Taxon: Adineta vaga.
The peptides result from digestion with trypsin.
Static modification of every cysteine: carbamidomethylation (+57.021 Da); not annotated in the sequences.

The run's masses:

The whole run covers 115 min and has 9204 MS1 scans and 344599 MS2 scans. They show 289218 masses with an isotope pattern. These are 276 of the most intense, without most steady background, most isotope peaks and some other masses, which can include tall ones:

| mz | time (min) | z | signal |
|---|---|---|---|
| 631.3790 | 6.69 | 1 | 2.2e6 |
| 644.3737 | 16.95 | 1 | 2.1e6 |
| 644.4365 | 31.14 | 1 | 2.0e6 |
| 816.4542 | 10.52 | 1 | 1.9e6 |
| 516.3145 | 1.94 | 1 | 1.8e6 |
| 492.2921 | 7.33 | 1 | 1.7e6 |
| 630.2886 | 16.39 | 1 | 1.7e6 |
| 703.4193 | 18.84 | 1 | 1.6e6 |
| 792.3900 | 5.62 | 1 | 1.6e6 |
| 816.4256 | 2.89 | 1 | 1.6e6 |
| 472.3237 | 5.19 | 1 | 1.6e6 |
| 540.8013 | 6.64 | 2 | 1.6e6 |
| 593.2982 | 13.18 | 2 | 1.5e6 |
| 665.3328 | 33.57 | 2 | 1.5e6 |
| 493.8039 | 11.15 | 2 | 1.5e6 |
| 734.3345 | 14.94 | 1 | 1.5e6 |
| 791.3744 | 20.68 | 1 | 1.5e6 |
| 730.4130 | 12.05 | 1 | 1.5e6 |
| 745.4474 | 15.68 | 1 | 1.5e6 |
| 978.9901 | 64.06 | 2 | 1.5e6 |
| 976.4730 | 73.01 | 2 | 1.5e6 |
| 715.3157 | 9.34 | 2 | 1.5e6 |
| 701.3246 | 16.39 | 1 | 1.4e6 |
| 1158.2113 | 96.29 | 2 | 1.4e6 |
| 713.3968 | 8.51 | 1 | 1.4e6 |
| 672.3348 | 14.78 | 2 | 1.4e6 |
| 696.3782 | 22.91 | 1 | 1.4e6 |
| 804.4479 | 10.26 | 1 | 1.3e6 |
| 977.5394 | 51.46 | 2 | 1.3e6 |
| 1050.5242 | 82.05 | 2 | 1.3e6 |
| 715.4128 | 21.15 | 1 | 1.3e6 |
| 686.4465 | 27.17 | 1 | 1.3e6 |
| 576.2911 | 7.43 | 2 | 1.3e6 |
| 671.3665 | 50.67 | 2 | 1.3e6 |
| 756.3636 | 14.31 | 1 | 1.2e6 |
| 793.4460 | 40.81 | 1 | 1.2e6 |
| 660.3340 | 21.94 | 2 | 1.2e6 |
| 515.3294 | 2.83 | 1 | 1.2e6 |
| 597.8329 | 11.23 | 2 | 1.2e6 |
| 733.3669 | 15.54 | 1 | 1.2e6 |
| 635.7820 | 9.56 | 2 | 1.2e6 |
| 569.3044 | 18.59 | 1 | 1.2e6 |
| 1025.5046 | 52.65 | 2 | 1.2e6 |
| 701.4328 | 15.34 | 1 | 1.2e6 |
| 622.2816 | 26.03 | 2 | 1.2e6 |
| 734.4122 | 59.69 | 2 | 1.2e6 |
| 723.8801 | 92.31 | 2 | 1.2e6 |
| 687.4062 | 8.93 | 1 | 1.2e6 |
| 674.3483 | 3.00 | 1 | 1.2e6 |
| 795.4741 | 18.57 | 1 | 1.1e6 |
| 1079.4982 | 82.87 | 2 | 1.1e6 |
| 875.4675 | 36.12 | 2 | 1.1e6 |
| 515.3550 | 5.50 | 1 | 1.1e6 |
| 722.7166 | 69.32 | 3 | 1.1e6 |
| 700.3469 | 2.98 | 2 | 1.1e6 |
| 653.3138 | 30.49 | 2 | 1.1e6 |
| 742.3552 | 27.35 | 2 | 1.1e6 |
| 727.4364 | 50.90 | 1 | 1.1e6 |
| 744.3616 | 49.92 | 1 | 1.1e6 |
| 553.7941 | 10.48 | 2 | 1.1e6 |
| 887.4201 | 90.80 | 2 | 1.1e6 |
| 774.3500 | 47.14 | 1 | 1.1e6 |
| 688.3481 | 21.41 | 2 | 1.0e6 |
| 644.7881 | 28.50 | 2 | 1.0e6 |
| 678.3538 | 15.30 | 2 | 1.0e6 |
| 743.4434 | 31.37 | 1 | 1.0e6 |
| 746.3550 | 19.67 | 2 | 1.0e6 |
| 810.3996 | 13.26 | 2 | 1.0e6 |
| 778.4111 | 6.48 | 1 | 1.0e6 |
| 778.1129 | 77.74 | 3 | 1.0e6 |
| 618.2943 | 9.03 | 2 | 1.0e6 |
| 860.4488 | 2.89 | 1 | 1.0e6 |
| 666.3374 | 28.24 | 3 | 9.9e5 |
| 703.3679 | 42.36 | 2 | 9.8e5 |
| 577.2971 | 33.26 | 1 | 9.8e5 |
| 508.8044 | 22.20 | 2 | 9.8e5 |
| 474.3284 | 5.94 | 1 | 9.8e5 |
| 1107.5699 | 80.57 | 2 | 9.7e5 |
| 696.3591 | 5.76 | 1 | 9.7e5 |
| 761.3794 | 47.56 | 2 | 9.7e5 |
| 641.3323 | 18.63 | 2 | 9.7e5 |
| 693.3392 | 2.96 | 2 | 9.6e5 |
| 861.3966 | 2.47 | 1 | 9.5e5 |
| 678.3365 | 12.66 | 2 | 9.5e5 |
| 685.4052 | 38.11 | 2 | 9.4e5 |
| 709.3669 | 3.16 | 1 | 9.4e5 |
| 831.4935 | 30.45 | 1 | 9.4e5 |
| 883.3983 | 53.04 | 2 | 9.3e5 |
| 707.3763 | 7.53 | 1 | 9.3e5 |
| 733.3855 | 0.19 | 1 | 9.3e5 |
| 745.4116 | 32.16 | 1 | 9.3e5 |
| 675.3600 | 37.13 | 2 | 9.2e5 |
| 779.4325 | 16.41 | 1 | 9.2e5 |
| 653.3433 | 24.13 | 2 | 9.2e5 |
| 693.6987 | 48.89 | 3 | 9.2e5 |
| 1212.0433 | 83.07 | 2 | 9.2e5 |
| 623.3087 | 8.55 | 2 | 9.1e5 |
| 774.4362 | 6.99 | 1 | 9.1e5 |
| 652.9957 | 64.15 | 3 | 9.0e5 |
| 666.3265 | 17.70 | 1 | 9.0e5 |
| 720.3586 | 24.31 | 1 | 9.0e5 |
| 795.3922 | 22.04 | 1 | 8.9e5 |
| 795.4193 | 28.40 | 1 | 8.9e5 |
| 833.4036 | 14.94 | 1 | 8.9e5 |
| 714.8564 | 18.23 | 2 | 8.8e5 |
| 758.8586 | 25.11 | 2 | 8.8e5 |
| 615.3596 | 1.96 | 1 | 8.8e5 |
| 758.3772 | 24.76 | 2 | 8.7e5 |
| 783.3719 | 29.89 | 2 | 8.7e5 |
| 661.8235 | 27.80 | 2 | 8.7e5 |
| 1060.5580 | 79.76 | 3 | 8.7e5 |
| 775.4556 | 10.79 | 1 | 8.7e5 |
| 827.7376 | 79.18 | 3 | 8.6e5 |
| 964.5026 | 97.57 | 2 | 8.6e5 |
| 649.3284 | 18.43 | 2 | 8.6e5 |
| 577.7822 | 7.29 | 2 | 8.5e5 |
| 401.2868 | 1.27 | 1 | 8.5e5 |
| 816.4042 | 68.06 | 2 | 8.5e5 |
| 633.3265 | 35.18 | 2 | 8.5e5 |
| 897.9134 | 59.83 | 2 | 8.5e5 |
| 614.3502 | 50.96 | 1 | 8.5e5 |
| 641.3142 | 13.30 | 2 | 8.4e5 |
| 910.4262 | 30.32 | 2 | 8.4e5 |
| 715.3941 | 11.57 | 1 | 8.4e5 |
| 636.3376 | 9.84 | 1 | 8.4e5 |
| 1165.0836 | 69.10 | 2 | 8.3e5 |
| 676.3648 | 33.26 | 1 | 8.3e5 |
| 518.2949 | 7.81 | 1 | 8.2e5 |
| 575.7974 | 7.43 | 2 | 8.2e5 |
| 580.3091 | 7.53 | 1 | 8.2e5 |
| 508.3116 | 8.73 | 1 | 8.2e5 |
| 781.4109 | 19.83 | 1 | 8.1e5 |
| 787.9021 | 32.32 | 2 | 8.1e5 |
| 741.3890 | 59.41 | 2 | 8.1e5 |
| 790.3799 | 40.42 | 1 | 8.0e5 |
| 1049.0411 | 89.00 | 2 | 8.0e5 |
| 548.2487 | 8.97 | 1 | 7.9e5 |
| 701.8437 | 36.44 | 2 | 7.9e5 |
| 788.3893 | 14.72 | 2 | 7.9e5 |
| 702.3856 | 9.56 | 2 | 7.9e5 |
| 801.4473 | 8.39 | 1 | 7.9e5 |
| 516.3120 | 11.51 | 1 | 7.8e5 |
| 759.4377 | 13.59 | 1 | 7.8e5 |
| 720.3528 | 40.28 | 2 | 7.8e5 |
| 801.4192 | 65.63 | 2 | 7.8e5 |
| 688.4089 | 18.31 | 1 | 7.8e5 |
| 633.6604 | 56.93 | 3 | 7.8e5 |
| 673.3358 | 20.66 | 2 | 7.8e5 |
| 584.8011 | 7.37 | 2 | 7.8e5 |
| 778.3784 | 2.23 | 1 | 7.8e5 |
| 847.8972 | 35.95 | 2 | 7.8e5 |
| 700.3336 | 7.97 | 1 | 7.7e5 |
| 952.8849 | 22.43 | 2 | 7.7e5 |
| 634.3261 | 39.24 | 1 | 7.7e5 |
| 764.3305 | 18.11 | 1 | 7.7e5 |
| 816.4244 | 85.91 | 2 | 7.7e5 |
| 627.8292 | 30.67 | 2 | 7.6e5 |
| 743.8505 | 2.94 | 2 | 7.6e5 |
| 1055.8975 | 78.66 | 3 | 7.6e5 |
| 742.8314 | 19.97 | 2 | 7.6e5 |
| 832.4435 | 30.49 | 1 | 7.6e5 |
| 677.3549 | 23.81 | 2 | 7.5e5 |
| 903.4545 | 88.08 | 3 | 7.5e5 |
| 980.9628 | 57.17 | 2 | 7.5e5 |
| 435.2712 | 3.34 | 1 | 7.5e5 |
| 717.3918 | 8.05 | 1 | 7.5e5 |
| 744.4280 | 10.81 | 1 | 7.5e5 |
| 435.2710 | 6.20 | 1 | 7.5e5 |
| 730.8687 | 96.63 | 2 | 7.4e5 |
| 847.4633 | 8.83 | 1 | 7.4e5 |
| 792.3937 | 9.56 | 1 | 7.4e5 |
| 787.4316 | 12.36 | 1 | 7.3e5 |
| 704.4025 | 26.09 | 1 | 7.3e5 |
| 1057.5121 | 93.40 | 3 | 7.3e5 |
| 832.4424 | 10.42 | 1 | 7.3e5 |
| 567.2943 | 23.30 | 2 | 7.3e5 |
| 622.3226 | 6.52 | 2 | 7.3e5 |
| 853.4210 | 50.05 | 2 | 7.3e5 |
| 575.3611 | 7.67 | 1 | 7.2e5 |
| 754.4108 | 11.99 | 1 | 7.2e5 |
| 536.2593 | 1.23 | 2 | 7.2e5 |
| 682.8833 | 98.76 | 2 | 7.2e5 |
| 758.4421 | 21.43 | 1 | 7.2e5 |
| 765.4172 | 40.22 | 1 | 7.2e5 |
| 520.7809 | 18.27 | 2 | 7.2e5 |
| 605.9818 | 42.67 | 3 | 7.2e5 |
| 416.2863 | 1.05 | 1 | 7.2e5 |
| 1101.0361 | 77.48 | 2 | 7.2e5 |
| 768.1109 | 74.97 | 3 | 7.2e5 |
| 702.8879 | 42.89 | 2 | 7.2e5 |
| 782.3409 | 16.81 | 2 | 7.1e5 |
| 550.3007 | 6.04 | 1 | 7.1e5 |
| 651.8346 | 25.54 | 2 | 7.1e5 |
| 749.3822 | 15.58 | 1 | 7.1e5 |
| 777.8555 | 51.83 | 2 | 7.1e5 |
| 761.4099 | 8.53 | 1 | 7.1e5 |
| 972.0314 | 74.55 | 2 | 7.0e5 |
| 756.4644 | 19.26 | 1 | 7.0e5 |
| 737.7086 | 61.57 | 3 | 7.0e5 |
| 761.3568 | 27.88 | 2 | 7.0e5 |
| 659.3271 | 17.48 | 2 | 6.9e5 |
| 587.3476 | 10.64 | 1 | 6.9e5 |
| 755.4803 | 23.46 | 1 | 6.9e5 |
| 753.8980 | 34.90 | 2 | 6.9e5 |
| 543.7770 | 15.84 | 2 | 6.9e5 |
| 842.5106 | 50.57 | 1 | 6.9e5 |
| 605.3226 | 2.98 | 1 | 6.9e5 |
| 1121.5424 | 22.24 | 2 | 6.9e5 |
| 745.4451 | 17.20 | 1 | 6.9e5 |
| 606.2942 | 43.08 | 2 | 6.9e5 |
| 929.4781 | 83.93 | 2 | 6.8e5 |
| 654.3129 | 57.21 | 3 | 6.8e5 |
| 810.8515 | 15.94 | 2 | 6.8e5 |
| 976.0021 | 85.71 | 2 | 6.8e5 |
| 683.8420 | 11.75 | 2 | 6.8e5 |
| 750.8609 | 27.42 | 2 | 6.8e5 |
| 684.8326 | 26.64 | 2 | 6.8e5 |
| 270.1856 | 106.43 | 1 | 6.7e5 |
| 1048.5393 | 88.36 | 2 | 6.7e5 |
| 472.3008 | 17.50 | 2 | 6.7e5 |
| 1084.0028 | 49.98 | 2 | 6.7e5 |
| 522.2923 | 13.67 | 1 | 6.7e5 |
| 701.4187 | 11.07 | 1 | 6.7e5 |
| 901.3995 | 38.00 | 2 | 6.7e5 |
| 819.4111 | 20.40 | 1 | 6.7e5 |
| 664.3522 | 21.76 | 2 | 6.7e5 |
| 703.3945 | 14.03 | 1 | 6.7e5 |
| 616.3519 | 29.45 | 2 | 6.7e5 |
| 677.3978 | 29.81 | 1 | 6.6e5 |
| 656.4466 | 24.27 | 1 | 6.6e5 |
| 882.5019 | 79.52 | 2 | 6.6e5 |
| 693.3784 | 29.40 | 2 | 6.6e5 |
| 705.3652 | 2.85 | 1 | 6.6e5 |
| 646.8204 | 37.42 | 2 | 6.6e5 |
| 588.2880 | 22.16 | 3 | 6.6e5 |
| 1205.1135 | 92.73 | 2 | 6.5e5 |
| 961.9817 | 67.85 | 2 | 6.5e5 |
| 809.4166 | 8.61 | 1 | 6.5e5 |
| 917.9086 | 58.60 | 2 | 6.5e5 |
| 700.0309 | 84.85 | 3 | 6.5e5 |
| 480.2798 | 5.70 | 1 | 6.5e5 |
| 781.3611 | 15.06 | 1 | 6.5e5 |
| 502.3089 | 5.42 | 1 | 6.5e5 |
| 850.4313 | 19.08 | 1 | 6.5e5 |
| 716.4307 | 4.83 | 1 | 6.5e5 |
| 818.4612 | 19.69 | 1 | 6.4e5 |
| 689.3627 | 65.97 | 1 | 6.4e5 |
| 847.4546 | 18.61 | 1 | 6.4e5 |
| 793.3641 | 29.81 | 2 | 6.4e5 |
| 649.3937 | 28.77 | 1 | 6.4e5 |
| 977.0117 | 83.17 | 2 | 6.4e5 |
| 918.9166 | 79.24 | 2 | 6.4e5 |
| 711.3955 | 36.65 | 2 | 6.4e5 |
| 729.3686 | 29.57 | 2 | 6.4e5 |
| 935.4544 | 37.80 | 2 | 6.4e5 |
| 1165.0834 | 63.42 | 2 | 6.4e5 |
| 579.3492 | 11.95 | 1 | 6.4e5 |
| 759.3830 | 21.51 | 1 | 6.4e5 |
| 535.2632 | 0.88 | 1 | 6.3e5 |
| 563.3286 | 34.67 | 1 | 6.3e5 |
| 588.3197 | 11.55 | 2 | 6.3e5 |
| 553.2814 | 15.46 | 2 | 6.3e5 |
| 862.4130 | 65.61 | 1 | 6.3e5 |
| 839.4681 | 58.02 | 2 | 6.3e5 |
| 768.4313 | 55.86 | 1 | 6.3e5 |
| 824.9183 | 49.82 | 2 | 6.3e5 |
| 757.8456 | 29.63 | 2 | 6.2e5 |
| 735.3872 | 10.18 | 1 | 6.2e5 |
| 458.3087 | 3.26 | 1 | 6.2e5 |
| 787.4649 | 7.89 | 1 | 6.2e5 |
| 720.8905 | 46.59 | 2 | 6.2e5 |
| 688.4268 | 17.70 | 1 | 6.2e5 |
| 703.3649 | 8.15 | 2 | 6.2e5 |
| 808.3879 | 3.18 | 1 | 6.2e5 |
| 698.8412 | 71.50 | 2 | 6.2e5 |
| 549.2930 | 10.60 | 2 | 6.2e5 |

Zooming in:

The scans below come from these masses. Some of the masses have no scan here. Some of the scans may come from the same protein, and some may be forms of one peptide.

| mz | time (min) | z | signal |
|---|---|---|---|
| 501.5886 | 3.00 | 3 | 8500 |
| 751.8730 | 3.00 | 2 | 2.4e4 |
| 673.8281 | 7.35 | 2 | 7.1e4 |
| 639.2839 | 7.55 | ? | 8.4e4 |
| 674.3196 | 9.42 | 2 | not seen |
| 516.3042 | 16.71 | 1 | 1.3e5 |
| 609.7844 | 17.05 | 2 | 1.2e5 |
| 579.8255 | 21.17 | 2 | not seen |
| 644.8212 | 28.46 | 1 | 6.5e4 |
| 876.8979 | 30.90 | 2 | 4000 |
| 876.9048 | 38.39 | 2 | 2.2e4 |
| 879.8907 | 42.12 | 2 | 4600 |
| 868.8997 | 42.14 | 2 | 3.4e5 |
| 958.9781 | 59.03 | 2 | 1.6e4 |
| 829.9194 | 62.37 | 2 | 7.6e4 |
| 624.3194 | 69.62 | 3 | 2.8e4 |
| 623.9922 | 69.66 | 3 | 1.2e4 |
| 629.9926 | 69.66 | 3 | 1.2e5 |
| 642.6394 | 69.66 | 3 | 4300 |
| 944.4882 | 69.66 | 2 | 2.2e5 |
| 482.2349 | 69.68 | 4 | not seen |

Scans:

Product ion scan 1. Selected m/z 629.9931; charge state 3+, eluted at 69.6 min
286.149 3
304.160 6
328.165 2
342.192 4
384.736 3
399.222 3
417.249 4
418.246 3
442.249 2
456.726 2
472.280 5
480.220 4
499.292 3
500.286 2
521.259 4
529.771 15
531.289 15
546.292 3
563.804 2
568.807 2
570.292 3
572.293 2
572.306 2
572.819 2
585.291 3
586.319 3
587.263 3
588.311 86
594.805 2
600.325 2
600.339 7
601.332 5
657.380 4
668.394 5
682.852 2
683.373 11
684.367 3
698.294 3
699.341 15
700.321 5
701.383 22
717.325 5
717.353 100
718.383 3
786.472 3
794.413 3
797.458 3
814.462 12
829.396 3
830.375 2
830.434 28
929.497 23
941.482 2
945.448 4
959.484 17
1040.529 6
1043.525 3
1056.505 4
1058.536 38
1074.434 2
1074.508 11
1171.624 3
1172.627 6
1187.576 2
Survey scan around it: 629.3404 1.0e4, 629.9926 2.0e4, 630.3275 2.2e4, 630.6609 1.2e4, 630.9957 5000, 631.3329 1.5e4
Proposed sequence: TKLEQTLDELEGNLER
Assignment confidence: 50%
Other contenders: TKLEQTLDEIEGNLER [50%]
I/L variants: identical fragment masses.
Protein: Myosin heavy chain (EDS130_LOCUS32064, A0A815FLX4, Adineta ricciae)
Fragment assignments under the best match: 286.149 y2-H2O, 304.160 y2, 342.192 b6-H2O++, 399.222 b7-NH3++, 417.249 y3, 472.280 b4, 499.292 KLEQ internal, 521.259 b9-NH3++, 529.771 b9++, 531.289 y4, 570.292 y5-H2O, 585.291 y10-H2O++, 586.319 b10++, 588.311 y5, 600.339 b5, 683.373 b6-H2O, 684.367 b6-NH3, 699.341 y6-H2O, 700.321 y6-NH3, 701.383 b6, 717.353 y6, 786.472 a7, 814.462 b7, 830.434 y7, 929.497 b8, 941.482 y8-H2O, 959.484 y8, 1040.529 b9-H2O, 1056.505 y9-H2O, 1058.536 b9, 1074.508 y9, 1171.624 b10, 1187.576 y10

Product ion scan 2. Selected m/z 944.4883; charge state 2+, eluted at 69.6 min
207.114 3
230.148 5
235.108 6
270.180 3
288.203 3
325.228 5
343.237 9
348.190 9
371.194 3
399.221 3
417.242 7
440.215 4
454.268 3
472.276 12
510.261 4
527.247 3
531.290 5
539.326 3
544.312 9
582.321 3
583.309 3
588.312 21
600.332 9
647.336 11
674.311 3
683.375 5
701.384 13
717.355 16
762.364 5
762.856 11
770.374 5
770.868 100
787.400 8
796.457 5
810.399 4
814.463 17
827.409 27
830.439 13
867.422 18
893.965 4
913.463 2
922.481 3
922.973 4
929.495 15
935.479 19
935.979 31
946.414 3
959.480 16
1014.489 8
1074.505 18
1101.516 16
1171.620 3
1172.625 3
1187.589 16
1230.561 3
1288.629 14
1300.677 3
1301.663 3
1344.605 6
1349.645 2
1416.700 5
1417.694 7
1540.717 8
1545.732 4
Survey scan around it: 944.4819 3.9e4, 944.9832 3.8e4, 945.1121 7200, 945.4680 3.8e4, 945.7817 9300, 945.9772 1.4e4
Proposed sequence: TKLEQTLDELEGNLER
Assignment confidence: 50%
Other contenders: TKLEQTLDEIEGNLER [50%]
I/L variants: identical fragment masses.
Protein: Myosin heavy chain (EDS130_LOCUS32064, A0A815FLX4, Adineta ricciae)
Fragment assignments under the best match: 230.148 b2, 325.228 b3-H2O, 343.237 b3, 371.194 LEQ internal, 417.242 y3, 454.268 b4-H2O, 472.276 b4, 531.290 y4, 582.321 b5-H2O, 583.309 b5-NH3, 588.312 y5, 600.332 b5, 683.375 b6-H2O, 701.384 b6, 717.355 y6, 796.457 b7-H2O, 814.463 b7, 830.439 y7, 893.965 y15++, 929.495 b8, 935.479 prec-H2O++, 935.979 prec-NH3++, 959.480 y8, 1074.505 y9, 1171.620 b10, 1172.625 b10 13C, 1187.589 y10, 1288.629 y11, 1300.677 b11, 1416.700 y12, 1417.694 y12 13C, 1545.732 y13

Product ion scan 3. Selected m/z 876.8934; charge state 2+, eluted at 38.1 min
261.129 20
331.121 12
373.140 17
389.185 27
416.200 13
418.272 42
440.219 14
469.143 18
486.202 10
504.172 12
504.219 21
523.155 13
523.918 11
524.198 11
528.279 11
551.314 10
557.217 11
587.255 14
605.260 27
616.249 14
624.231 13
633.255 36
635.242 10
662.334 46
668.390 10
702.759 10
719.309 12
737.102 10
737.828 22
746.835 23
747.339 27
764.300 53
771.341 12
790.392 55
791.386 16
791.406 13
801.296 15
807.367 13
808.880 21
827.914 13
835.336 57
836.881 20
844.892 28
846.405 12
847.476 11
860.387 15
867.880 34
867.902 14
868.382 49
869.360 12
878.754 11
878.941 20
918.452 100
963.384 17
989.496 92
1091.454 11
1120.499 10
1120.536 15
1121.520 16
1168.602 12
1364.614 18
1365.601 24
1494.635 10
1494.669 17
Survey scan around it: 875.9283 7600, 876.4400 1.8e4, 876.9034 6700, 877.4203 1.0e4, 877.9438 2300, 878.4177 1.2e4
Proposed sequence: M(ox)LQDEMAQQDESIAK
Assignment confidence: 99%
Protein: Myosin heavy chain (EDS130_LOCUS32064, A0A815FLX4, Adineta ricciae)
Fragment assignments: 261.129 b2, 373.140 QDE internal, 389.185 b3, 418.272 y4, 440.219 b4-CH4SO, 486.202 b4-H2O, 504.219 b4, 605.260 a5, 633.255 b5, 662.334 y6, 737.828 y13-H2O++, 746.835 y13++, 747.339 y13++ 13C, 764.300 b6, 771.341 b7-CH4SO, 790.392 y7, 835.336 b7, 844.892 prec-CH4SO++, 867.880 prec-H2O++, 868.382 prec-NH3++, 918.452 y8, 963.384 b8, 989.496 y9, 1091.454 b9, 1120.536 y10, 1364.614 y12

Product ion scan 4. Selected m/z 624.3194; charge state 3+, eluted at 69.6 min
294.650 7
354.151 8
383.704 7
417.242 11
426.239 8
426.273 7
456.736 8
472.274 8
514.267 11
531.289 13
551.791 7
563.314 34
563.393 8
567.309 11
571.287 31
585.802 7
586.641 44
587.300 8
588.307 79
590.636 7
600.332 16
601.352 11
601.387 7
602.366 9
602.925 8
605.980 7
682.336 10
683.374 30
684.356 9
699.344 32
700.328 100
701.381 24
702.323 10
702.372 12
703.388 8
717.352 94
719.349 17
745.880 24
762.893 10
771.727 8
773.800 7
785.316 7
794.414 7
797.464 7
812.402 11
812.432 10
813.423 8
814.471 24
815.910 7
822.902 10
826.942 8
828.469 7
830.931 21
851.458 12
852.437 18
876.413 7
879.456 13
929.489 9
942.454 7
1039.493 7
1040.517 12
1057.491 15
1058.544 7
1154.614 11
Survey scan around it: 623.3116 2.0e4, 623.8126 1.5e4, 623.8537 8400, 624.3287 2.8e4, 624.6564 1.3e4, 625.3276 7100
Proposed sequence: unassigned

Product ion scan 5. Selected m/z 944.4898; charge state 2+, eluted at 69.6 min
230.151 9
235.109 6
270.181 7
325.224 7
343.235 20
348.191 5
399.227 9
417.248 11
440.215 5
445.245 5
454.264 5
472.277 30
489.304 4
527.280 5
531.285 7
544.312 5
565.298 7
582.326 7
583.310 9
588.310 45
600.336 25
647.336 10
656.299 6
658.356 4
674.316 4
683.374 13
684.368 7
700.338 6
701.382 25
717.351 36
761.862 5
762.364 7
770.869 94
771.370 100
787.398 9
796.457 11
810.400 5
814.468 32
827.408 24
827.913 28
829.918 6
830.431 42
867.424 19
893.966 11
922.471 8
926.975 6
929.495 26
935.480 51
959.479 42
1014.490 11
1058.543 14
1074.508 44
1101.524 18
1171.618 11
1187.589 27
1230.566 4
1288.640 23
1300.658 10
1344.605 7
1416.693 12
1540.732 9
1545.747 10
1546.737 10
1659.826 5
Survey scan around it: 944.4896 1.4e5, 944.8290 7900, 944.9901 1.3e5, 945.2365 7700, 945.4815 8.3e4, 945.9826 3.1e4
Proposed sequence: TKLEQTLDELEGNLER
Assignment confidence: 50%
Other contenders: TKLEQTLDEIEGNLER [50%]
I/L variants: identical fragment masses.
Protein: Myosin heavy chain (EDS130_LOCUS32064, A0A815FLX4, Adineta ricciae)
Fragment assignments under the best match: 230.151 b2, 325.224 b3-H2O, 343.235 b3, 417.248 y3, 454.264 b4-H2O, 472.277 b4, 531.285 y4, 582.326 b5-H2O, 583.310 b5-NH3, 588.310 y5, 600.336 b5, 683.374 b6-H2O, 684.368 b6-NH3, 700.338 y6-NH3, 701.382 b6, 717.351 y6, 796.457 b7-H2O, 814.468 b7, 829.918 y14++, 830.431 y7, 893.966 y15++, 929.495 b8, 935.480 prec-H2O++, 959.479 y8, 1058.543 b9, 1074.508 y9, 1171.618 b10, 1187.589 y10, 1288.640 y11, 1300.658 b11, 1416.693 y12, 1545.747 y13, 1546.737 y13 13C

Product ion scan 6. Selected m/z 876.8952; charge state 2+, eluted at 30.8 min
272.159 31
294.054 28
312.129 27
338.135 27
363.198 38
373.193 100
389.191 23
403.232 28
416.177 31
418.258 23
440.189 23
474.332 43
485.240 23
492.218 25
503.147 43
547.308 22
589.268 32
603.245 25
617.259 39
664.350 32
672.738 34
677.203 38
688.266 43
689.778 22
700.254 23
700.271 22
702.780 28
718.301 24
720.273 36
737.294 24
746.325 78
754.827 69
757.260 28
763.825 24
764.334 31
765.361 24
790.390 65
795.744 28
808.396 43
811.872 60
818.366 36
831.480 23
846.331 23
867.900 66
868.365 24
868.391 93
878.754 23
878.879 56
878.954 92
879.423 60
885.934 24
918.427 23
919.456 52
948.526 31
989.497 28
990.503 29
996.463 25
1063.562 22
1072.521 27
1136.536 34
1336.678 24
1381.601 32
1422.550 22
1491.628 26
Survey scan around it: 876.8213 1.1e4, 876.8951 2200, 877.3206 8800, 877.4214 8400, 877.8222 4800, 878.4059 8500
Proposed sequence: MLQDEM(ox)AQQDESIAK
Assignment confidence: 99%
Protein: Myosin heavy chain (EDS130_LOCUS32064, A0A815FLX4, Adineta ricciae)
Fragment assignments: 272.159 SIA internal, 373.193 b3, 547.308 y5, 589.268 a5, 617.259 b5, 746.325 y13-NH3++, 754.827 y13++, 790.390 y7, 867.900 prec-H2O++, 868.391 prec-NH3++, 989.497 y9, 990.503 y9 13C, 1072.521 y10-CH4SO, 1136.536 y10, 1422.550 b12, 1491.628 y13-NH3

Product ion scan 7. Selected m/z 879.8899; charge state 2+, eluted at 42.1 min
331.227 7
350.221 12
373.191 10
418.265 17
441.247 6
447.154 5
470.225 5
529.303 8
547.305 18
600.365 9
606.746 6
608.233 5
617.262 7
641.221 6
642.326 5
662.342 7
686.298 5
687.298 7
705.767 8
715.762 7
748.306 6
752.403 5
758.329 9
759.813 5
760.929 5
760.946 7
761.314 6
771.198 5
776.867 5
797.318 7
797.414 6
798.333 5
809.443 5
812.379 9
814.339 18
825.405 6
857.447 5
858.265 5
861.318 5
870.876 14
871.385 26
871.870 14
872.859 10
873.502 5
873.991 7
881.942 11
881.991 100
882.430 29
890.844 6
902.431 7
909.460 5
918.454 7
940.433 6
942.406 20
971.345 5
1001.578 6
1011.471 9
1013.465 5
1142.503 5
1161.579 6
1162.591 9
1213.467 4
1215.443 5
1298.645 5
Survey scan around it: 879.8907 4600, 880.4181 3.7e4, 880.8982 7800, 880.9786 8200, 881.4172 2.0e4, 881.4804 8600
Compared with scan 6, this peptide measures about 5.99 Da heavier. The peaks in common include that scan's b3, b5 and y5. Shifted by that mass: scan 6's y10 to 1142.503.
Proposed sequence: MLQDEMAQQDESIAK + a sodium ion in place of a proton (+21.982 Da) (site open)
Assignment confidence: 90%
Protein: Myosin heavy chain (EDS130_LOCUS32064, A0A815FLX4, Adineta ricciae)
Fragment assignments: 331.227 y3, 373.191 b3, 418.265 y4, 447.154 DEMA internal, 529.303 y5-H2O, 547.305 y5, 617.262 b5, 748.306 b6, 812.379 y7, 870.876 prec-H2O++, 871.385 prec-NH3++, 940.433 y8, 1011.471 y9, 1142.503 y10

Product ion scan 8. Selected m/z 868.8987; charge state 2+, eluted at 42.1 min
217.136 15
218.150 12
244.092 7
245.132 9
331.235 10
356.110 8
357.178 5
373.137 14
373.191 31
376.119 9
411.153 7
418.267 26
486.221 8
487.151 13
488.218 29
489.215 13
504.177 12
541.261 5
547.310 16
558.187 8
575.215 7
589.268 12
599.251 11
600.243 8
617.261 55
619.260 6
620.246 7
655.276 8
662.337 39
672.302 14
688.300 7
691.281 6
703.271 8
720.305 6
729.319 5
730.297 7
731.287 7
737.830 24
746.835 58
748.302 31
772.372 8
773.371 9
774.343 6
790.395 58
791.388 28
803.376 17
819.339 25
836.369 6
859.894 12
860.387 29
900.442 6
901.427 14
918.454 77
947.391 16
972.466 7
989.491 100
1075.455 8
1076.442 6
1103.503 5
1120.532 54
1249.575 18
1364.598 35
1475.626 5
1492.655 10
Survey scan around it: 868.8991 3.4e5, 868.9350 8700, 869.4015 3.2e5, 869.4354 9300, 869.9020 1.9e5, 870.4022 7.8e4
Compared with scan 3, this peptide measures about 15.99 Da lighter. Shared peaks include that scan's y4, y6, y7, y8, y9, y10, y12 and y13++. Shifted by that mass: that scan's b2 to 245.132, b3 to 373.191, b4 to 488.218, b5 to 617.261, b6 to 748.302.
Proposed sequence: MLQDEMAQQDESIAK
Assignment confidence: 99%
Protein: Myosin heavy chain (EDS130_LOCUS32064, A0A815FLX4, Adineta ricciae)
Fragment assignments: 217.136 a2, 218.150 y2, 244.092 QD internal, 245.132 b2, 331.235 y3, 357.178 LQD internal, 373.137 QDE internal, 373.191 b3, 376.119 DEM internal, 418.267 y4, 486.221 LQDE internal, 488.218 b4, 504.177 QDEM internal, 547.310 y5, 589.268 a5, 599.251 b5-H2O, 617.261 b5, 662.337 y6, 720.305 a6, 730.297 b6-H2O, 737.830 y13-H2O++, 746.835 y13++, 748.302 b6, 773.371 y7-NH3, 790.395 y7, 803.376 y14++, 819.339 b7, 859.894 prec-H2O++, 860.387 prec-NH3++, 900.442 y8-H2O, 901.427 y8-NH3, 918.454 y8, 947.391 b8, 972.466 y9-NH3, 989.491 y9, 1075.455 b9, 1103.503 y10-NH3, 1120.532 y10, 1249.575 y11, 1364.598 y12, 1475.626 y13-NH3, 1492.655 y13

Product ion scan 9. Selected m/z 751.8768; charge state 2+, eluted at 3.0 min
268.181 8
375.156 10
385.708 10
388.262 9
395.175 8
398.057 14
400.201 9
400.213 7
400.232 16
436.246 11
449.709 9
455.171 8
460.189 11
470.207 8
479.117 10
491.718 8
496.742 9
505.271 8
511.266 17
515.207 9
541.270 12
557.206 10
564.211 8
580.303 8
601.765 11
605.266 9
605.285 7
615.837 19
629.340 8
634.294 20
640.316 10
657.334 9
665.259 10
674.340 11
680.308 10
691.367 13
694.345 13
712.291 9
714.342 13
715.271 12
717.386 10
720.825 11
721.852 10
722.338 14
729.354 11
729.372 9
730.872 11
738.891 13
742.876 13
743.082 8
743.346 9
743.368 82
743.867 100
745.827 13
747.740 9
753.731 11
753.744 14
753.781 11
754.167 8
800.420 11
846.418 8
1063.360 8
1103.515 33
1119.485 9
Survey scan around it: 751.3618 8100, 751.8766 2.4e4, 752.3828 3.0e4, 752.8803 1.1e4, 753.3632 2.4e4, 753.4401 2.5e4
Proposed sequence: RKDQEIQQMNGR
Assignment confidence: 90%
Protein: Myosin heavy chain (EDS130_LOCUS32064, A0A815FLX4, Adineta ricciae)
Fragment assignments: 268.181 b2-NH3, 385.708 b6++, 400.232 b3, 460.189 y4-NH3, 511.266 b4-NH3, 605.285 y5, 640.316 b5-NH3, 657.334 b5, 742.876 prec-H2O++, 743.368 prec-NH3++, 743.867 prec-NH3++ 13C, 846.418 y7, 1103.515 y9

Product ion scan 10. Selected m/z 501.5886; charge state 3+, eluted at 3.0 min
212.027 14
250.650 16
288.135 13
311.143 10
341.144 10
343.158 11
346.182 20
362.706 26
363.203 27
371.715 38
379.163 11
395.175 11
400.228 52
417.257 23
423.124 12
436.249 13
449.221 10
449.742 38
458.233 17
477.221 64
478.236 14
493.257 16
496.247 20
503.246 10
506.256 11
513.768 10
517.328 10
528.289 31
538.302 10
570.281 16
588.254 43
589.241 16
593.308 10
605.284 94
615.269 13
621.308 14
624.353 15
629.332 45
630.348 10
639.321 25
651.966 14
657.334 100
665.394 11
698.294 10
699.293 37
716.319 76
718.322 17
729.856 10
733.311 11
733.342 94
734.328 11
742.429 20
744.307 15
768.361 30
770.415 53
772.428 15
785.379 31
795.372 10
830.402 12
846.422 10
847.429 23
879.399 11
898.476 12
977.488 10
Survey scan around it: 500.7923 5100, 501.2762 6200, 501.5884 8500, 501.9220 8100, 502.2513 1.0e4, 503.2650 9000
The same neutral mass as scan 9, in a different charge state and at about the same time. Shared peaks include scan 9's b3, b5, y5 and y7.
Proposed sequence: RKDQEIQQMNGR
Assignment confidence: 99%
Protein: Myosin heavy chain (EDS130_LOCUS32064, A0A815FLX4, Adineta ricciae)
Fragment assignments: 346.182 y3, 400.228 b3, 449.742 b7++, 477.221 y4, 513.768 b8++, 528.289 b4, 570.281 b9-H2O++, 588.254 y5-NH3, 605.284 y5, 629.332 a5, 639.321 b5-H2O, 657.334 b5, 716.319 y6-NH3, 733.342 y6, 770.415 b6, 846.422 y7, 898.476 b7

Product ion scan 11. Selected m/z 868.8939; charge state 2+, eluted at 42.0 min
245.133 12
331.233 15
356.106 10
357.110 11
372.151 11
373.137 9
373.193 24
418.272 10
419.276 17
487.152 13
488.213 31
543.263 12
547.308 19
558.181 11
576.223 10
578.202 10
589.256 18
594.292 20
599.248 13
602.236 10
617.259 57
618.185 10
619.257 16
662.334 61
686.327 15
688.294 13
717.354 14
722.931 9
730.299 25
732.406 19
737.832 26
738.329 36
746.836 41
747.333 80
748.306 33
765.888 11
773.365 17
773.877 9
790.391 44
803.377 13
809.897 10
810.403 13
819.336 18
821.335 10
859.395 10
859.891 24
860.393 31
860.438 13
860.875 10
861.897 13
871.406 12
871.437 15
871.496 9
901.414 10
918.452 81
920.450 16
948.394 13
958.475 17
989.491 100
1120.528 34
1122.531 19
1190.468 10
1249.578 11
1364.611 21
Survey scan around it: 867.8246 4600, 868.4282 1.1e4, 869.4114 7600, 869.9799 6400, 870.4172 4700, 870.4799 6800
The same precursor as scan 8 and at about the same time. The peaks in common include that scan's y7, y8, y9, y10, y11, y12, y13++ and y14++.
Proposed sequence: MLQDEMAQQDESIAK
Assignment confidence: 99%
Protein: Myosin heavy chain (EDS130_LOCUS32064, A0A815FLX4, Adineta ricciae)
Fragment assignments: 245.133 b2, 331.233 y3, 372.151 QQD internal, 373.137 QDE internal, 373.193 b3, 418.272 y4, 488.213 b4, 547.308 y5, 599.248 b5-H2O, 617.259 b5, 662.334 y6, 730.299 b6-H2O, 737.832 y13-H2O++, 738.329 y13-NH3++, 746.836 y13++, 748.306 b6, 773.365 y7-NH3, 790.391 y7, 803.377 y14++, 819.336 b7, 859.891 prec-H2O++, 860.393 prec-NH3++, 901.414 y8-NH3, 918.452 y8, 989.491 y9, 1120.528 y10, 1190.468 b10, 1249.578 y11, 1364.611 y12

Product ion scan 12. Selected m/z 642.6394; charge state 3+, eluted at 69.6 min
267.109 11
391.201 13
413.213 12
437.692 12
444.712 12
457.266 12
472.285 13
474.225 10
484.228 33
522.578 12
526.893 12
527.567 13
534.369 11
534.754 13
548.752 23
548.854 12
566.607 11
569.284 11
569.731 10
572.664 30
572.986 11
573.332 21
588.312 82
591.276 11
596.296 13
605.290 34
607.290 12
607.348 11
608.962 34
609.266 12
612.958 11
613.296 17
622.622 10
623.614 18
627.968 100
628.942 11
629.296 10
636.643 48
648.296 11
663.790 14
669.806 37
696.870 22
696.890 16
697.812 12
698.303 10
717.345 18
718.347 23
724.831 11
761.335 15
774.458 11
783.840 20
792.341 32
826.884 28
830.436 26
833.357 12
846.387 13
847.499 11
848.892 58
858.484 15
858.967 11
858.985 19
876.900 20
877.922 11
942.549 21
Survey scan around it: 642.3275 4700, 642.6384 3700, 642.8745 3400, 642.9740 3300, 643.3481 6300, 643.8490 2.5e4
Proposed sequence: TKLEQTLDELEGNLER, carrying a calcium ion in place of two protons (+37.947 Da) at an undetermined site
Assignment confidence: 45%
Other contenders: TKLEQTLDEIEGNLER + a calcium ion in place of two protons (+37.947 Da) (site open) [45%]
I/L variants: identical fragment masses.
Protein: Myosin heavy chain (EDS130_LOCUS32064, A0A815FLX4, Adineta ricciae)
Fragment assignments under the best match: 472.285 b4, 484.228 b8++, 548.752 b9++, 588.312 y5, 605.290 b10++, 608.962 y15+++, 636.643 prec-H2O+++, 663.790 y11++, 669.806 b11++, 717.345 y6, 783.840 y13-NH3++, 792.341 y13++, 830.436 y7, 848.892 y14++

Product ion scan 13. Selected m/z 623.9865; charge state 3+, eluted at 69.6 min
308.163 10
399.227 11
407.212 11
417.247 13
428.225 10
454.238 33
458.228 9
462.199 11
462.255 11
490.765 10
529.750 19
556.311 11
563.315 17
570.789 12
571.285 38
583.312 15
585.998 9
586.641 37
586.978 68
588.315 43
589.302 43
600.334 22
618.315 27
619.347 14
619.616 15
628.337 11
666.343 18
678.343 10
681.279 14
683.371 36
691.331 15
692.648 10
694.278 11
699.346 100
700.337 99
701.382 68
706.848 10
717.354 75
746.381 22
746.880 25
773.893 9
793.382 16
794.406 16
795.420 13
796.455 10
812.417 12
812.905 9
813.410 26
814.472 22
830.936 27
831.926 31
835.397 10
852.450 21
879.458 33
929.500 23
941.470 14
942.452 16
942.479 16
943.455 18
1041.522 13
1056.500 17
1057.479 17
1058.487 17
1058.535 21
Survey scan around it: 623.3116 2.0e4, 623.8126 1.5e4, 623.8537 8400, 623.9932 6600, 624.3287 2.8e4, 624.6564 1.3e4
Proposed sequence: TKLEQTLDELE(-h2o)GNLER
Assignment confidence: 35%
Other contenders: TKLEQTLDEIE(-h2o)GNLER [35%]; TKLEQTLDE(-h2o)LEGNLER [5%]; other [25%]
Protein: Myosin heavy chain (EDS130_LOCUS32064, A0A815FLX4, Adineta ricciae), if the peptide is right
Fragment assignments under the best match: 399.227 b7-NH3++, 417.247 y3, 458.228 QTLD internal, 571.285 y5-NH3, 583.312 b5-NH3, 588.315 y5, 600.334 b5, 618.315 prec-NH3+++, 683.371 b6-H2O, 691.331 y12-NH3++, 699.346 y6, 701.382 b6, 794.406 y7-H2O, 796.455 b7-H2O, 812.417 y7, 814.472 b7, 929.500 b8, 941.470 y8, 942.479 y8 13C, 1041.522 b9-NH3, 1056.500 y9, 1058.535 b9

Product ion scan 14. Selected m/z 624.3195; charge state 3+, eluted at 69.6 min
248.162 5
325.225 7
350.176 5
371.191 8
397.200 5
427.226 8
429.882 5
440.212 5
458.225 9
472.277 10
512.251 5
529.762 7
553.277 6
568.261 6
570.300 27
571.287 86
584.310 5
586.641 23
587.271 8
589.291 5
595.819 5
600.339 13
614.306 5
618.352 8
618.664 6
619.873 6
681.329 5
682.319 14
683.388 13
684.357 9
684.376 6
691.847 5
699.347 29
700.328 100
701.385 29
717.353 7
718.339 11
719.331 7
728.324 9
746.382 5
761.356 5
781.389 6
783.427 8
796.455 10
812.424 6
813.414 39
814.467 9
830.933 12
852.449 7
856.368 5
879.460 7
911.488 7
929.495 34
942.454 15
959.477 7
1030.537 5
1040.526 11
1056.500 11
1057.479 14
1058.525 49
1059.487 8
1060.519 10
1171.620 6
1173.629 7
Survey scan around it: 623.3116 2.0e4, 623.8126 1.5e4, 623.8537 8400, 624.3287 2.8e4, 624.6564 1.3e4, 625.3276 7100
Proposed sequence: TKLEQTLDELEGN(-nh3)LER
Assignment confidence: 35%
Other contenders: TKLEQTLDEIEGN(-nh3)LER [35%]; other [30%]
I/L variants: identical fragment masses.
Protein: Myosin heavy chain (EDS130_LOCUS32064, A0A815FLX4, Adineta ricciae), if the peptide is right
Fragment assignments under the best match: 325.225 b3-H2O, 371.191 LEQ internal, 458.225 QTLD internal, 472.277 b4, 553.277 y5-H2O, 571.287 y5, 600.339 b5, 682.319 y6-H2O, 684.357 b6-NH3, 700.328 y6, 701.385 b6, 796.455 b7-H2O, 813.414 y7, 814.467 b7, 911.488 b8-H2O, 929.495 b8, 942.454 y8, 1030.537 a9, 1040.526 b9-H2O, 1057.479 y9, 1058.525 b9, 1171.620 b10

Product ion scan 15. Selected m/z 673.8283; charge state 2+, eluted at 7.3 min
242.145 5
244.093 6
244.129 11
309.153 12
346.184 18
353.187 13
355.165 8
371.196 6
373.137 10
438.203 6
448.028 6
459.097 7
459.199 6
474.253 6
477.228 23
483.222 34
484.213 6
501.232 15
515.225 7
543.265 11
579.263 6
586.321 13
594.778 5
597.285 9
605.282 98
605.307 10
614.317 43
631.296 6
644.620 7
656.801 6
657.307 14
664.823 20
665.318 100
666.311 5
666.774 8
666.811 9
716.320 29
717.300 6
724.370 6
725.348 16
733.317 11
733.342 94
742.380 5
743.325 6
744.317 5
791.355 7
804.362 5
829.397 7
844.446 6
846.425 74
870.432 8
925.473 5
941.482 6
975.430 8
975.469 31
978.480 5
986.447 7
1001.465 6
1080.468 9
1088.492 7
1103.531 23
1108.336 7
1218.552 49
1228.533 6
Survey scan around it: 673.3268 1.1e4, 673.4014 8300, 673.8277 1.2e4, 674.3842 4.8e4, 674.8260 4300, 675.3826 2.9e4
Against scan 9, the neutral mass is about 156.10 Da lighter. Recurring here: that scan's y5, y7 and y9. Moved by the same mass: that scan's b3 to 244.129 (b2 here), b5 to 501.232 (b4 here).
Proposed sequence: KDQEIQQMNGR
Assignment confidence: 99%
Protein: Myosin heavy chain (EDS130_LOCUS32064, A0A815FLX4, Adineta ricciae)
Fragment assignments: 244.093 DQ internal, 244.129 b2, 346.184 y3, 355.165 b3-NH3, 371.196 QEI internal, 373.137 DQE internal, 477.228 y4, 483.222 b4-H2O, 501.232 b4, 543.265 y9-H2O++, 586.321 a5, 597.285 b5-NH3, 605.282 y5, 614.317 b5, 664.823 prec-H2O++, 665.318 prec-NH3++, 716.320 y6-NH3, 724.370 b6-H2O, 725.348 b6-NH3, 733.342 y6, 742.380 b6, 829.397 y7-NH3, 846.425 y7, 870.432 b7, 975.469 y8, 1001.465 b8, 1103.531 y9, 1218.552 y10

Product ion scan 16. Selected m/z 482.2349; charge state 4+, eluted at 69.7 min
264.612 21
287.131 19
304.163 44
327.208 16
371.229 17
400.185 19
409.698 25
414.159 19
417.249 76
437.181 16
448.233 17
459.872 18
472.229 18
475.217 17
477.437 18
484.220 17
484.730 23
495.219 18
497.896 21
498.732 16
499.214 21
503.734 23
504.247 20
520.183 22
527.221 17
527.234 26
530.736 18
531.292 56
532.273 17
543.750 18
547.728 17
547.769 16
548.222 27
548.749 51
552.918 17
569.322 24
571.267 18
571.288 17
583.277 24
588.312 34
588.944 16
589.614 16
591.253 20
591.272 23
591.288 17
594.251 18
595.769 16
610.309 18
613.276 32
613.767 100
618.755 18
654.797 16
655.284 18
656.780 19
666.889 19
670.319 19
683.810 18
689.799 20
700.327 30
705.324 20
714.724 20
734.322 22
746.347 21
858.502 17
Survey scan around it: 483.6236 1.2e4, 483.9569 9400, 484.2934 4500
Proposed sequence: TKLEQTLDELEGNLER plus a calcium ion in place of two protons (+37.947 Da), site not determined
Assignment confidence: 20%
Other contenders: TKLEQTLDEIEGNLER and a calcium ion in place of two protons (+37.947 Da), position not fixed by the fragments [20%]; other [60%]
I/L variants: identical fragment masses.
Protein: Myosin heavy chain (EDS130_LOCUS32064, A0A815FLX4, Adineta ricciae), if the peptide is right
Fragment assignments under the best match: 304.163 y2, 371.229 KLE internal, 417.249 y3, 531.292 y4, 547.728 y9-H2O++, 548.222 y9-NH3++, 548.749 b9++, 571.288 y5-NH3, 588.312 y5, 613.276 y10++, 654.797 y11-H2O++, 655.284 y11-NH3++, 700.327 y6-NH3, 746.347 b13-H2O++

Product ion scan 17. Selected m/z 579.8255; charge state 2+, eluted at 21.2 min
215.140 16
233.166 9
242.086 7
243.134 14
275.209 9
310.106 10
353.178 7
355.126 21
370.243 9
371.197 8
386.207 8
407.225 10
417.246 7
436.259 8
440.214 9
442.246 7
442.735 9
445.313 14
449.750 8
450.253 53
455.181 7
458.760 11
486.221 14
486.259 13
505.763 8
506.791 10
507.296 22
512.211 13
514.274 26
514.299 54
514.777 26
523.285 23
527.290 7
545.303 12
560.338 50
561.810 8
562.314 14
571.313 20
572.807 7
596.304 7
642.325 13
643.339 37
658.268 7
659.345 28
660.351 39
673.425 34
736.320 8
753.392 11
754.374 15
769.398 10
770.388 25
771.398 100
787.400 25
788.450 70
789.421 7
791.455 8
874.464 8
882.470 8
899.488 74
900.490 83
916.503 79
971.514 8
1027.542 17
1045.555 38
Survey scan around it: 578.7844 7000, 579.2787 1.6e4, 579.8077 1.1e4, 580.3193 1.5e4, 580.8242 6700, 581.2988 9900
Proposed sequence: LEQDIDGLKK
Assignment confidence: 95%
Protein: Myosin heavy chain (EDS130_LOCUS32064, A0A815FLX4, Adineta ricciae)
Fragment assignments: 215.140 a2, 243.134 b2, 275.209 y2, 353.178 b3-H2O, 371.197 b3, 445.313 y4, 449.750 y8-H2O++, 450.253 y8-NH3++, 458.760 y8++, 486.221 b4, 514.274 y9-H2O++, 514.777 y9-H2O++ 13C, 523.285 y9++, 560.338 y5, 571.313 prec-NH3++, 673.425 y6, 788.450 y7, 899.488 y8-NH3, 900.490 y8-NH3 13C, 916.503 y8, 1027.542 y9-H2O, 1045.555 y9

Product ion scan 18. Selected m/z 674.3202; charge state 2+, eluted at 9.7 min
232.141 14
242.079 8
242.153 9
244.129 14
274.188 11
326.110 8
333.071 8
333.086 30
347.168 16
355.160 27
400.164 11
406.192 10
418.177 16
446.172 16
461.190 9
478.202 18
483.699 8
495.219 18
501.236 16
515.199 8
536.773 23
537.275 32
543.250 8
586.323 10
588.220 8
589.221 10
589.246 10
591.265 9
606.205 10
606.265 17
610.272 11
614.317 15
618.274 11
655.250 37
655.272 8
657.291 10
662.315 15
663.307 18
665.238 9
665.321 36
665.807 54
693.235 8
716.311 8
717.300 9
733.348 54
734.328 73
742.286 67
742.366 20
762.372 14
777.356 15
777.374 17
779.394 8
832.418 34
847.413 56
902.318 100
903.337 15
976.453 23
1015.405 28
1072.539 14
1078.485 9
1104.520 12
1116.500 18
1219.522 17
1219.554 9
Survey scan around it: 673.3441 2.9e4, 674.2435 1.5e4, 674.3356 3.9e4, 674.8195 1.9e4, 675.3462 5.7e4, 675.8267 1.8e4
Relative to scan 15, this peptide measures about 0.98 Da heavier. Shared peaks include that scan's b2, b4, b5 and b6. Moved by the same mass: that scan's y3 to 347.168, y4 to 478.202, y5 to 606.265, y6 to 734.328, y7 to 847.413.
Proposed sequence: KDQEIQQMN(deam)GR
Assignment confidence: 99%
Protein: Myosin heavy chain (EDS130_LOCUS32064, A0A815FLX4, Adineta ricciae)
Fragment assignments: 232.141 y2, 244.129 b2, 347.168 y3, 355.160 b3-NH3, 461.190 y4-NH3, 478.202 y4, 501.236 b4, 586.323 a5, 589.246 y5-NH3, 606.265 y5, 610.272 y10++, 614.317 b5, 665.321 prec-H2O++, 665.807 prec-NH3++, 717.300 y6-NH3, 734.328 y6, 742.366 b6, 847.413 y7, 976.453 y8, 1104.520 y9, 1116.500 b9, 1219.522 y10

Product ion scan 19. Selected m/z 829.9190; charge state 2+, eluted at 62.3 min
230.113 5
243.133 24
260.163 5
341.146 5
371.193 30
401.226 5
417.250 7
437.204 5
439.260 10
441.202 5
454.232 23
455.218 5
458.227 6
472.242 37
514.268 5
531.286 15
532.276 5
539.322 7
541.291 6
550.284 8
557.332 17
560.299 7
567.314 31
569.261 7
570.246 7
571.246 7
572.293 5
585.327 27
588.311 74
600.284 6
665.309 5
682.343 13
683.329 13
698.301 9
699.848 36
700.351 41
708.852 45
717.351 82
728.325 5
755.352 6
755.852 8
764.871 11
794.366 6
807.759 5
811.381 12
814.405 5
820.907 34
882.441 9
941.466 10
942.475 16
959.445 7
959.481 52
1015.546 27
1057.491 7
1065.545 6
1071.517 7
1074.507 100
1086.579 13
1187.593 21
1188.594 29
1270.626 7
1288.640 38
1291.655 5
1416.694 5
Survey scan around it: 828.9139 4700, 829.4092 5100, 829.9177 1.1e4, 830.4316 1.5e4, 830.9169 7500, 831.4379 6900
Proposed sequence: LEQTLDELEGNLER
Assignment confidence: 50%
Other contenders: LEQTLDEIEGNLER [50%]
I/L variants: identical fragment masses.
Protein: Myosin heavy chain (EDS130_LOCUS32064, A0A815FLX4, Adineta ricciae)
Fragment assignments under the best match: 230.113 QT internal, 243.133 b2, 371.193 b3, 417.250 y3, 454.232 b4-H2O, 455.218 b4-NH3, 458.227 QTLD internal, 472.242 b4, 514.268 y4-NH3, 531.286 y4, 557.332 a5, 567.314 b5-H2O, 585.327 b5, 588.311 y5, 682.343 b6-H2O, 683.329 b6-NH3, 699.848 y12-H2O++, 700.351 b6, 708.852 y12++, 717.351 y6, 764.871 y13-NH3++, 811.381 b7-H2O, 820.907 prec-H2O++, 941.466 y8-H2O, 942.475 b8, 959.481 y8, 1057.491 y9-NH3, 1071.517 b9, 1074.507 y9, 1187.593 y10, 1188.594 y10 13C, 1270.626 y11-H2O, 1288.640 y11, 1416.694 y12

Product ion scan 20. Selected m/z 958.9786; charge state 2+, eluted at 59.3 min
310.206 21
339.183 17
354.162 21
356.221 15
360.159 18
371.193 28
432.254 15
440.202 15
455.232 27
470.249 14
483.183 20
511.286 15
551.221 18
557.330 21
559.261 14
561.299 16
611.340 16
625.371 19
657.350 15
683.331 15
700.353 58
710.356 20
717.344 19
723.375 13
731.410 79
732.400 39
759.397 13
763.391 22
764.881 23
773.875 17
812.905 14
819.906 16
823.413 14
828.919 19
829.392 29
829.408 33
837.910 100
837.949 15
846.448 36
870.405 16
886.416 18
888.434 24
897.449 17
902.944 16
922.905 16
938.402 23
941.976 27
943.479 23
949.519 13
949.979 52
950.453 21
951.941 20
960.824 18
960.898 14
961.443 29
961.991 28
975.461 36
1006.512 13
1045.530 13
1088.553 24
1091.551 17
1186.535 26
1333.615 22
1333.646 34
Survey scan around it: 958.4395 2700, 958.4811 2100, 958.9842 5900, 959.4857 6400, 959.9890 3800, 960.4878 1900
Proposed sequence: LEQTLDELEGN(deam)LEREK
Assignment confidence: 40%
Other contenders: LEQTLDEIEGN(deam)LEREK [40%]; other [20%]
I/L variants: identical fragment masses.
Protein: Myosin heavy chain (EDS130_LOCUS32064, A0A815FLX4, Adineta ricciae)
Fragment assignments under the best match: 354.162 b3-NH3, 371.193 b3, 432.254 y3, 561.299 y4, 657.350 y5-NH3, 683.331 b6-NH3, 700.353 b6, 764.881 y13-H2O++, 773.875 y13++, 812.905 b14-NH3++, 828.919 y14-H2O++, 829.392 b7, 829.408 y7-NH3, 837.910 y14++, 846.448 y7, 949.979 prec-H2O++, 950.453 prec-NH3++, 975.461 y8, 1088.553 y9

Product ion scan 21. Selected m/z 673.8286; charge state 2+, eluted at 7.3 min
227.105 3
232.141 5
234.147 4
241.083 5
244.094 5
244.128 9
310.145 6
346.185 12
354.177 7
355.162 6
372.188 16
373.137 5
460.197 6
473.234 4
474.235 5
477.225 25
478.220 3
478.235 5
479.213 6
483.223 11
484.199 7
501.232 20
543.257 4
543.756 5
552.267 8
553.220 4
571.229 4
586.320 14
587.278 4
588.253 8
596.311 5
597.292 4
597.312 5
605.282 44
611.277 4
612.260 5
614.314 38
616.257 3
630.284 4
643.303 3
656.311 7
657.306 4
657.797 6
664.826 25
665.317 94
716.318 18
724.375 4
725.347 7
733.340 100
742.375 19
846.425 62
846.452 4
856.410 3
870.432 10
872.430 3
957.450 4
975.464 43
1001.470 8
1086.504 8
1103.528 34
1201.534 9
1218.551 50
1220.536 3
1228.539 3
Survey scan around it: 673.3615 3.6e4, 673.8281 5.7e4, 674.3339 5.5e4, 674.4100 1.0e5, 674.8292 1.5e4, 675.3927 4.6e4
Same precursor as scan 15 and at about the same time. Shared peaks include that scan's y3, y4, y5, y6, y7, y8, y9 and y10.
Proposed sequence: KDQEIQQMNGR
Assignment confidence: 99%
Protein: Myosin heavy chain (EDS130_LOCUS32064, A0A815FLX4, Adineta ricciae)
Fragment assignments: 227.105 b2-NH3, 232.141 y2, 244.094 DQ internal, 244.128 b2, 346.185 y3, 354.177 b3-H2O, 355.162 b3-NH3, 372.188 b3, 373.137 DQE internal, 460.197 y4-NH3, 473.234 a4, 477.225 y4, 483.223 b4-H2O, 484.199 b4-NH3, 501.232 b4, 543.257 y9-H2O++, 543.756 y9-NH3++, 552.267 y9++, 586.320 a5, 588.253 y5-NH3, 597.292 b5-NH3, 605.282 y5, 614.314 b5, 664.826 prec-H2O++, 665.317 prec-NH3++, 716.318 y6-NH3, 725.347 b6-NH3, 733.340 y6, 742.375 b6, 846.425 y7, 870.432 b7, 957.450 y8-H2O, 975.464 y8, 1001.470 b8, 1086.504 y9-NH3, 1103.528 y9, 1201.534 y10-NH3, 1218.551 y10

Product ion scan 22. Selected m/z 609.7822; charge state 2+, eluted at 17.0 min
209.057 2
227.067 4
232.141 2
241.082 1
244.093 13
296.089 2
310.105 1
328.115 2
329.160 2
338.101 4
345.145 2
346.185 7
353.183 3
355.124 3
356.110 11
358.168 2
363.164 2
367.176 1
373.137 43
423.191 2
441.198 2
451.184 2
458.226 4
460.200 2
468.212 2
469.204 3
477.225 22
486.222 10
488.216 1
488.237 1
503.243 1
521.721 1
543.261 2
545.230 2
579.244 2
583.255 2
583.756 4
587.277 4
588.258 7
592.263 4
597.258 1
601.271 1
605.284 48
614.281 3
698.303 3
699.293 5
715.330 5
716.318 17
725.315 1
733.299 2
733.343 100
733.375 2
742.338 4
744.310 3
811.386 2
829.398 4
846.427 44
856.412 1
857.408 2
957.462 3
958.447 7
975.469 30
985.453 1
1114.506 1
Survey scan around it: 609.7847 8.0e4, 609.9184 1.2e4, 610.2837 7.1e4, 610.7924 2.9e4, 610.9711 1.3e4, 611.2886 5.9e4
Against scan 15, the neutral mass is about 128.09 Da lighter. The peaks in common include that scan's y3, y4, y5, y6, y7 and y8. Moved by the same mass: that scan's b4 to 373.137 (b3 here), b5 to 486.222 (b4 here), b6 to 614.281 (b5 here), b7 to 742.338 (b6 here).
Proposed sequence: DQEIQQMNGR
Assignment confidence: 99%
Protein: Myosin heavy chain (EDS130_LOCUS32064, A0A815FLX4, Adineta ricciae)
Fragment assignments: 227.067 b2-NH3, 232.141 y2, 244.093 b2, 329.160 y3-NH3, 345.145 a3, 346.185 y3, 355.124 b3-H2O, 356.110 b3-NH3, 367.176 y6++, 373.137 b3, 458.226 a4, 460.200 y4-NH3, 468.212 b4-H2O, 477.225 y4, 486.222 b4, 488.237 y8++, 543.261 y9-H2O++, 588.258 y5-NH3, 597.258 b5-NH3, 601.271 prec-NH3++, 605.284 y5, 614.281 b5, 716.318 y6-NH3, 725.315 b6-NH3, 733.343 y6, 742.338 b6, 829.398 y7-NH3, 846.427 y7, 957.462 y8-H2O, 958.447 y8-NH3, 975.469 y8

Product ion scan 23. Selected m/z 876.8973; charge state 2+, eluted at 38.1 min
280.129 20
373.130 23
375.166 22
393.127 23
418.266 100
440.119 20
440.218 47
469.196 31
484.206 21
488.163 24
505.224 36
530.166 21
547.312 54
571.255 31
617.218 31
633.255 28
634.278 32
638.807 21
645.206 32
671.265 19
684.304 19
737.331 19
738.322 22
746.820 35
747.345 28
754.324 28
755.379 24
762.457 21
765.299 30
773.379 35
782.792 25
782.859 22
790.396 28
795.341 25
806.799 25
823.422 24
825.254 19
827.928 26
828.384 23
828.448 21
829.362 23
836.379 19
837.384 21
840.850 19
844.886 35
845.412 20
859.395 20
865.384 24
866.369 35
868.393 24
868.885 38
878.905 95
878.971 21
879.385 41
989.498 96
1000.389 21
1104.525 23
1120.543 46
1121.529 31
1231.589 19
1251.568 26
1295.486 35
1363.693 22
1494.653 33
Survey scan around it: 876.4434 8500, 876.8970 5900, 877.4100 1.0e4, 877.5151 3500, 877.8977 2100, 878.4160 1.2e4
The same precursor as scan 6, but 7 min later. A modification may sit on another residue here, which would move the fragments between the two sites. Recurring here: that scan's y5, y7 and y9.
Proposed sequence: M(ox)LQDEMAQQDESIAK
Assignment confidence: 90%
Protein: Myosin heavy chain (EDS130_LOCUS32064, A0A815FLX4, Adineta ricciae)
Fragment assignments: 418.266 y4, 440.218 b4-CH4SO, 547.312 y5, 633.255 b5, 738.322 y13-NH3++, 746.820 y13++, 773.379 y7-NH3, 790.396 y7, 868.393 prec-NH3++, 989.498 y9, 1120.543 y10

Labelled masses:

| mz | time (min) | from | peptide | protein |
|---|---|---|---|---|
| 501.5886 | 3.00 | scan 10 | RKDQEIQQMNGR | Myosin heavy chain (A0A815FLX4) |
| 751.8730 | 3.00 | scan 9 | RKDQEIQQMNGR | Myosin heavy chain (A0A815FLX4) |
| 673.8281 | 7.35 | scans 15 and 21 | KDQEIQQMNGR | Myosin heavy chain (A0A815FLX4) |
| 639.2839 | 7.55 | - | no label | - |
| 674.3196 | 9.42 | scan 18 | KDQEIQQMN(deam)GR | Myosin heavy chain (A0A815FLX4) |
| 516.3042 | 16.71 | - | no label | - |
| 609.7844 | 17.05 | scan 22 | DQEIQQMNGR | Myosin heavy chain (A0A815FLX4) |
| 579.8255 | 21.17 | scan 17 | LEQDIDGLKK | Myosin heavy chain (A0A815FLX4) |
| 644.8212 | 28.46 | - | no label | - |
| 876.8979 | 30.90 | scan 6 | MLQDEM(ox)AQQDESIAK | Myosin heavy chain (A0A815FLX4) |
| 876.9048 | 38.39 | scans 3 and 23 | M(ox)LQDEMAQQDESIAK | Myosin heavy chain (A0A815FLX4) |
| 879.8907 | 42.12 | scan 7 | MLQDEMAQQDESIAK + a sodium ion in place of a proton (+21.982 Da) (site open) | Myosin heavy chain (A0A815FLX4) |
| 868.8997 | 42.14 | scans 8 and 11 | MLQDEMAQQDESIAK | Myosin heavy chain (A0A815FLX4) |
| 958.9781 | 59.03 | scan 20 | LEQTLDELEGN(deam)LEREK (I or L uncertain) | Myosin heavy chain (A0A815FLX4) |
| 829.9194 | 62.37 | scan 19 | LEQTLDELEGNLER (I or L uncertain) | Myosin heavy chain (A0A815FLX4) |
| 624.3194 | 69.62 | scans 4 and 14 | TKLEQTLDELEGN(-nh3)LER (only a guess) | Myosin heavy chain (A0A815FLX4), if the peptide is right |
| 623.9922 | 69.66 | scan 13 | TKLEQTLDELE(-h2o)GNLER (only a guess) | Myosin heavy chain (A0A815FLX4), if the peptide is right |
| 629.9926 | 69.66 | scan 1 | TKLEQTLDELEGNLER (I or L uncertain) | Myosin heavy chain (A0A815FLX4) |
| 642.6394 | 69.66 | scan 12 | TKLEQTLDELEGNLER with a calcium ion in place of two protons (+37.947 Da); the site is not settled (I or L uncertain) | Myosin heavy chain (A0A815FLX4) |
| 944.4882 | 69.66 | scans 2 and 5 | TKLEQTLDELEGNLER (I or L uncertain) | Myosin heavy chain (A0A815FLX4) |
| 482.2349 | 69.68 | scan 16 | TKLEQTLDELEGNLER, carrying a calcium ion in place of two protons (+37.947 Da) at an undetermined site (only a guess) | Myosin heavy chain (A0A815FLX4), if the peptide is right |

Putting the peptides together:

- Scans 1, 2, 3, 5, 6, 7, 8, 9, 10, 11, 12, 15, 17, 18, 19, 20, 21, 22 and 23: 8 peptides of Myosin heavy chain (EDS130_LOCUS32064, A0A815FLX4, Adineta ricciae). These scans cover residues 942-951, 976-990, 1024-1041 and 1081-1092 of its 1957 residues. Scans 13, 14 and 16 may belong here too.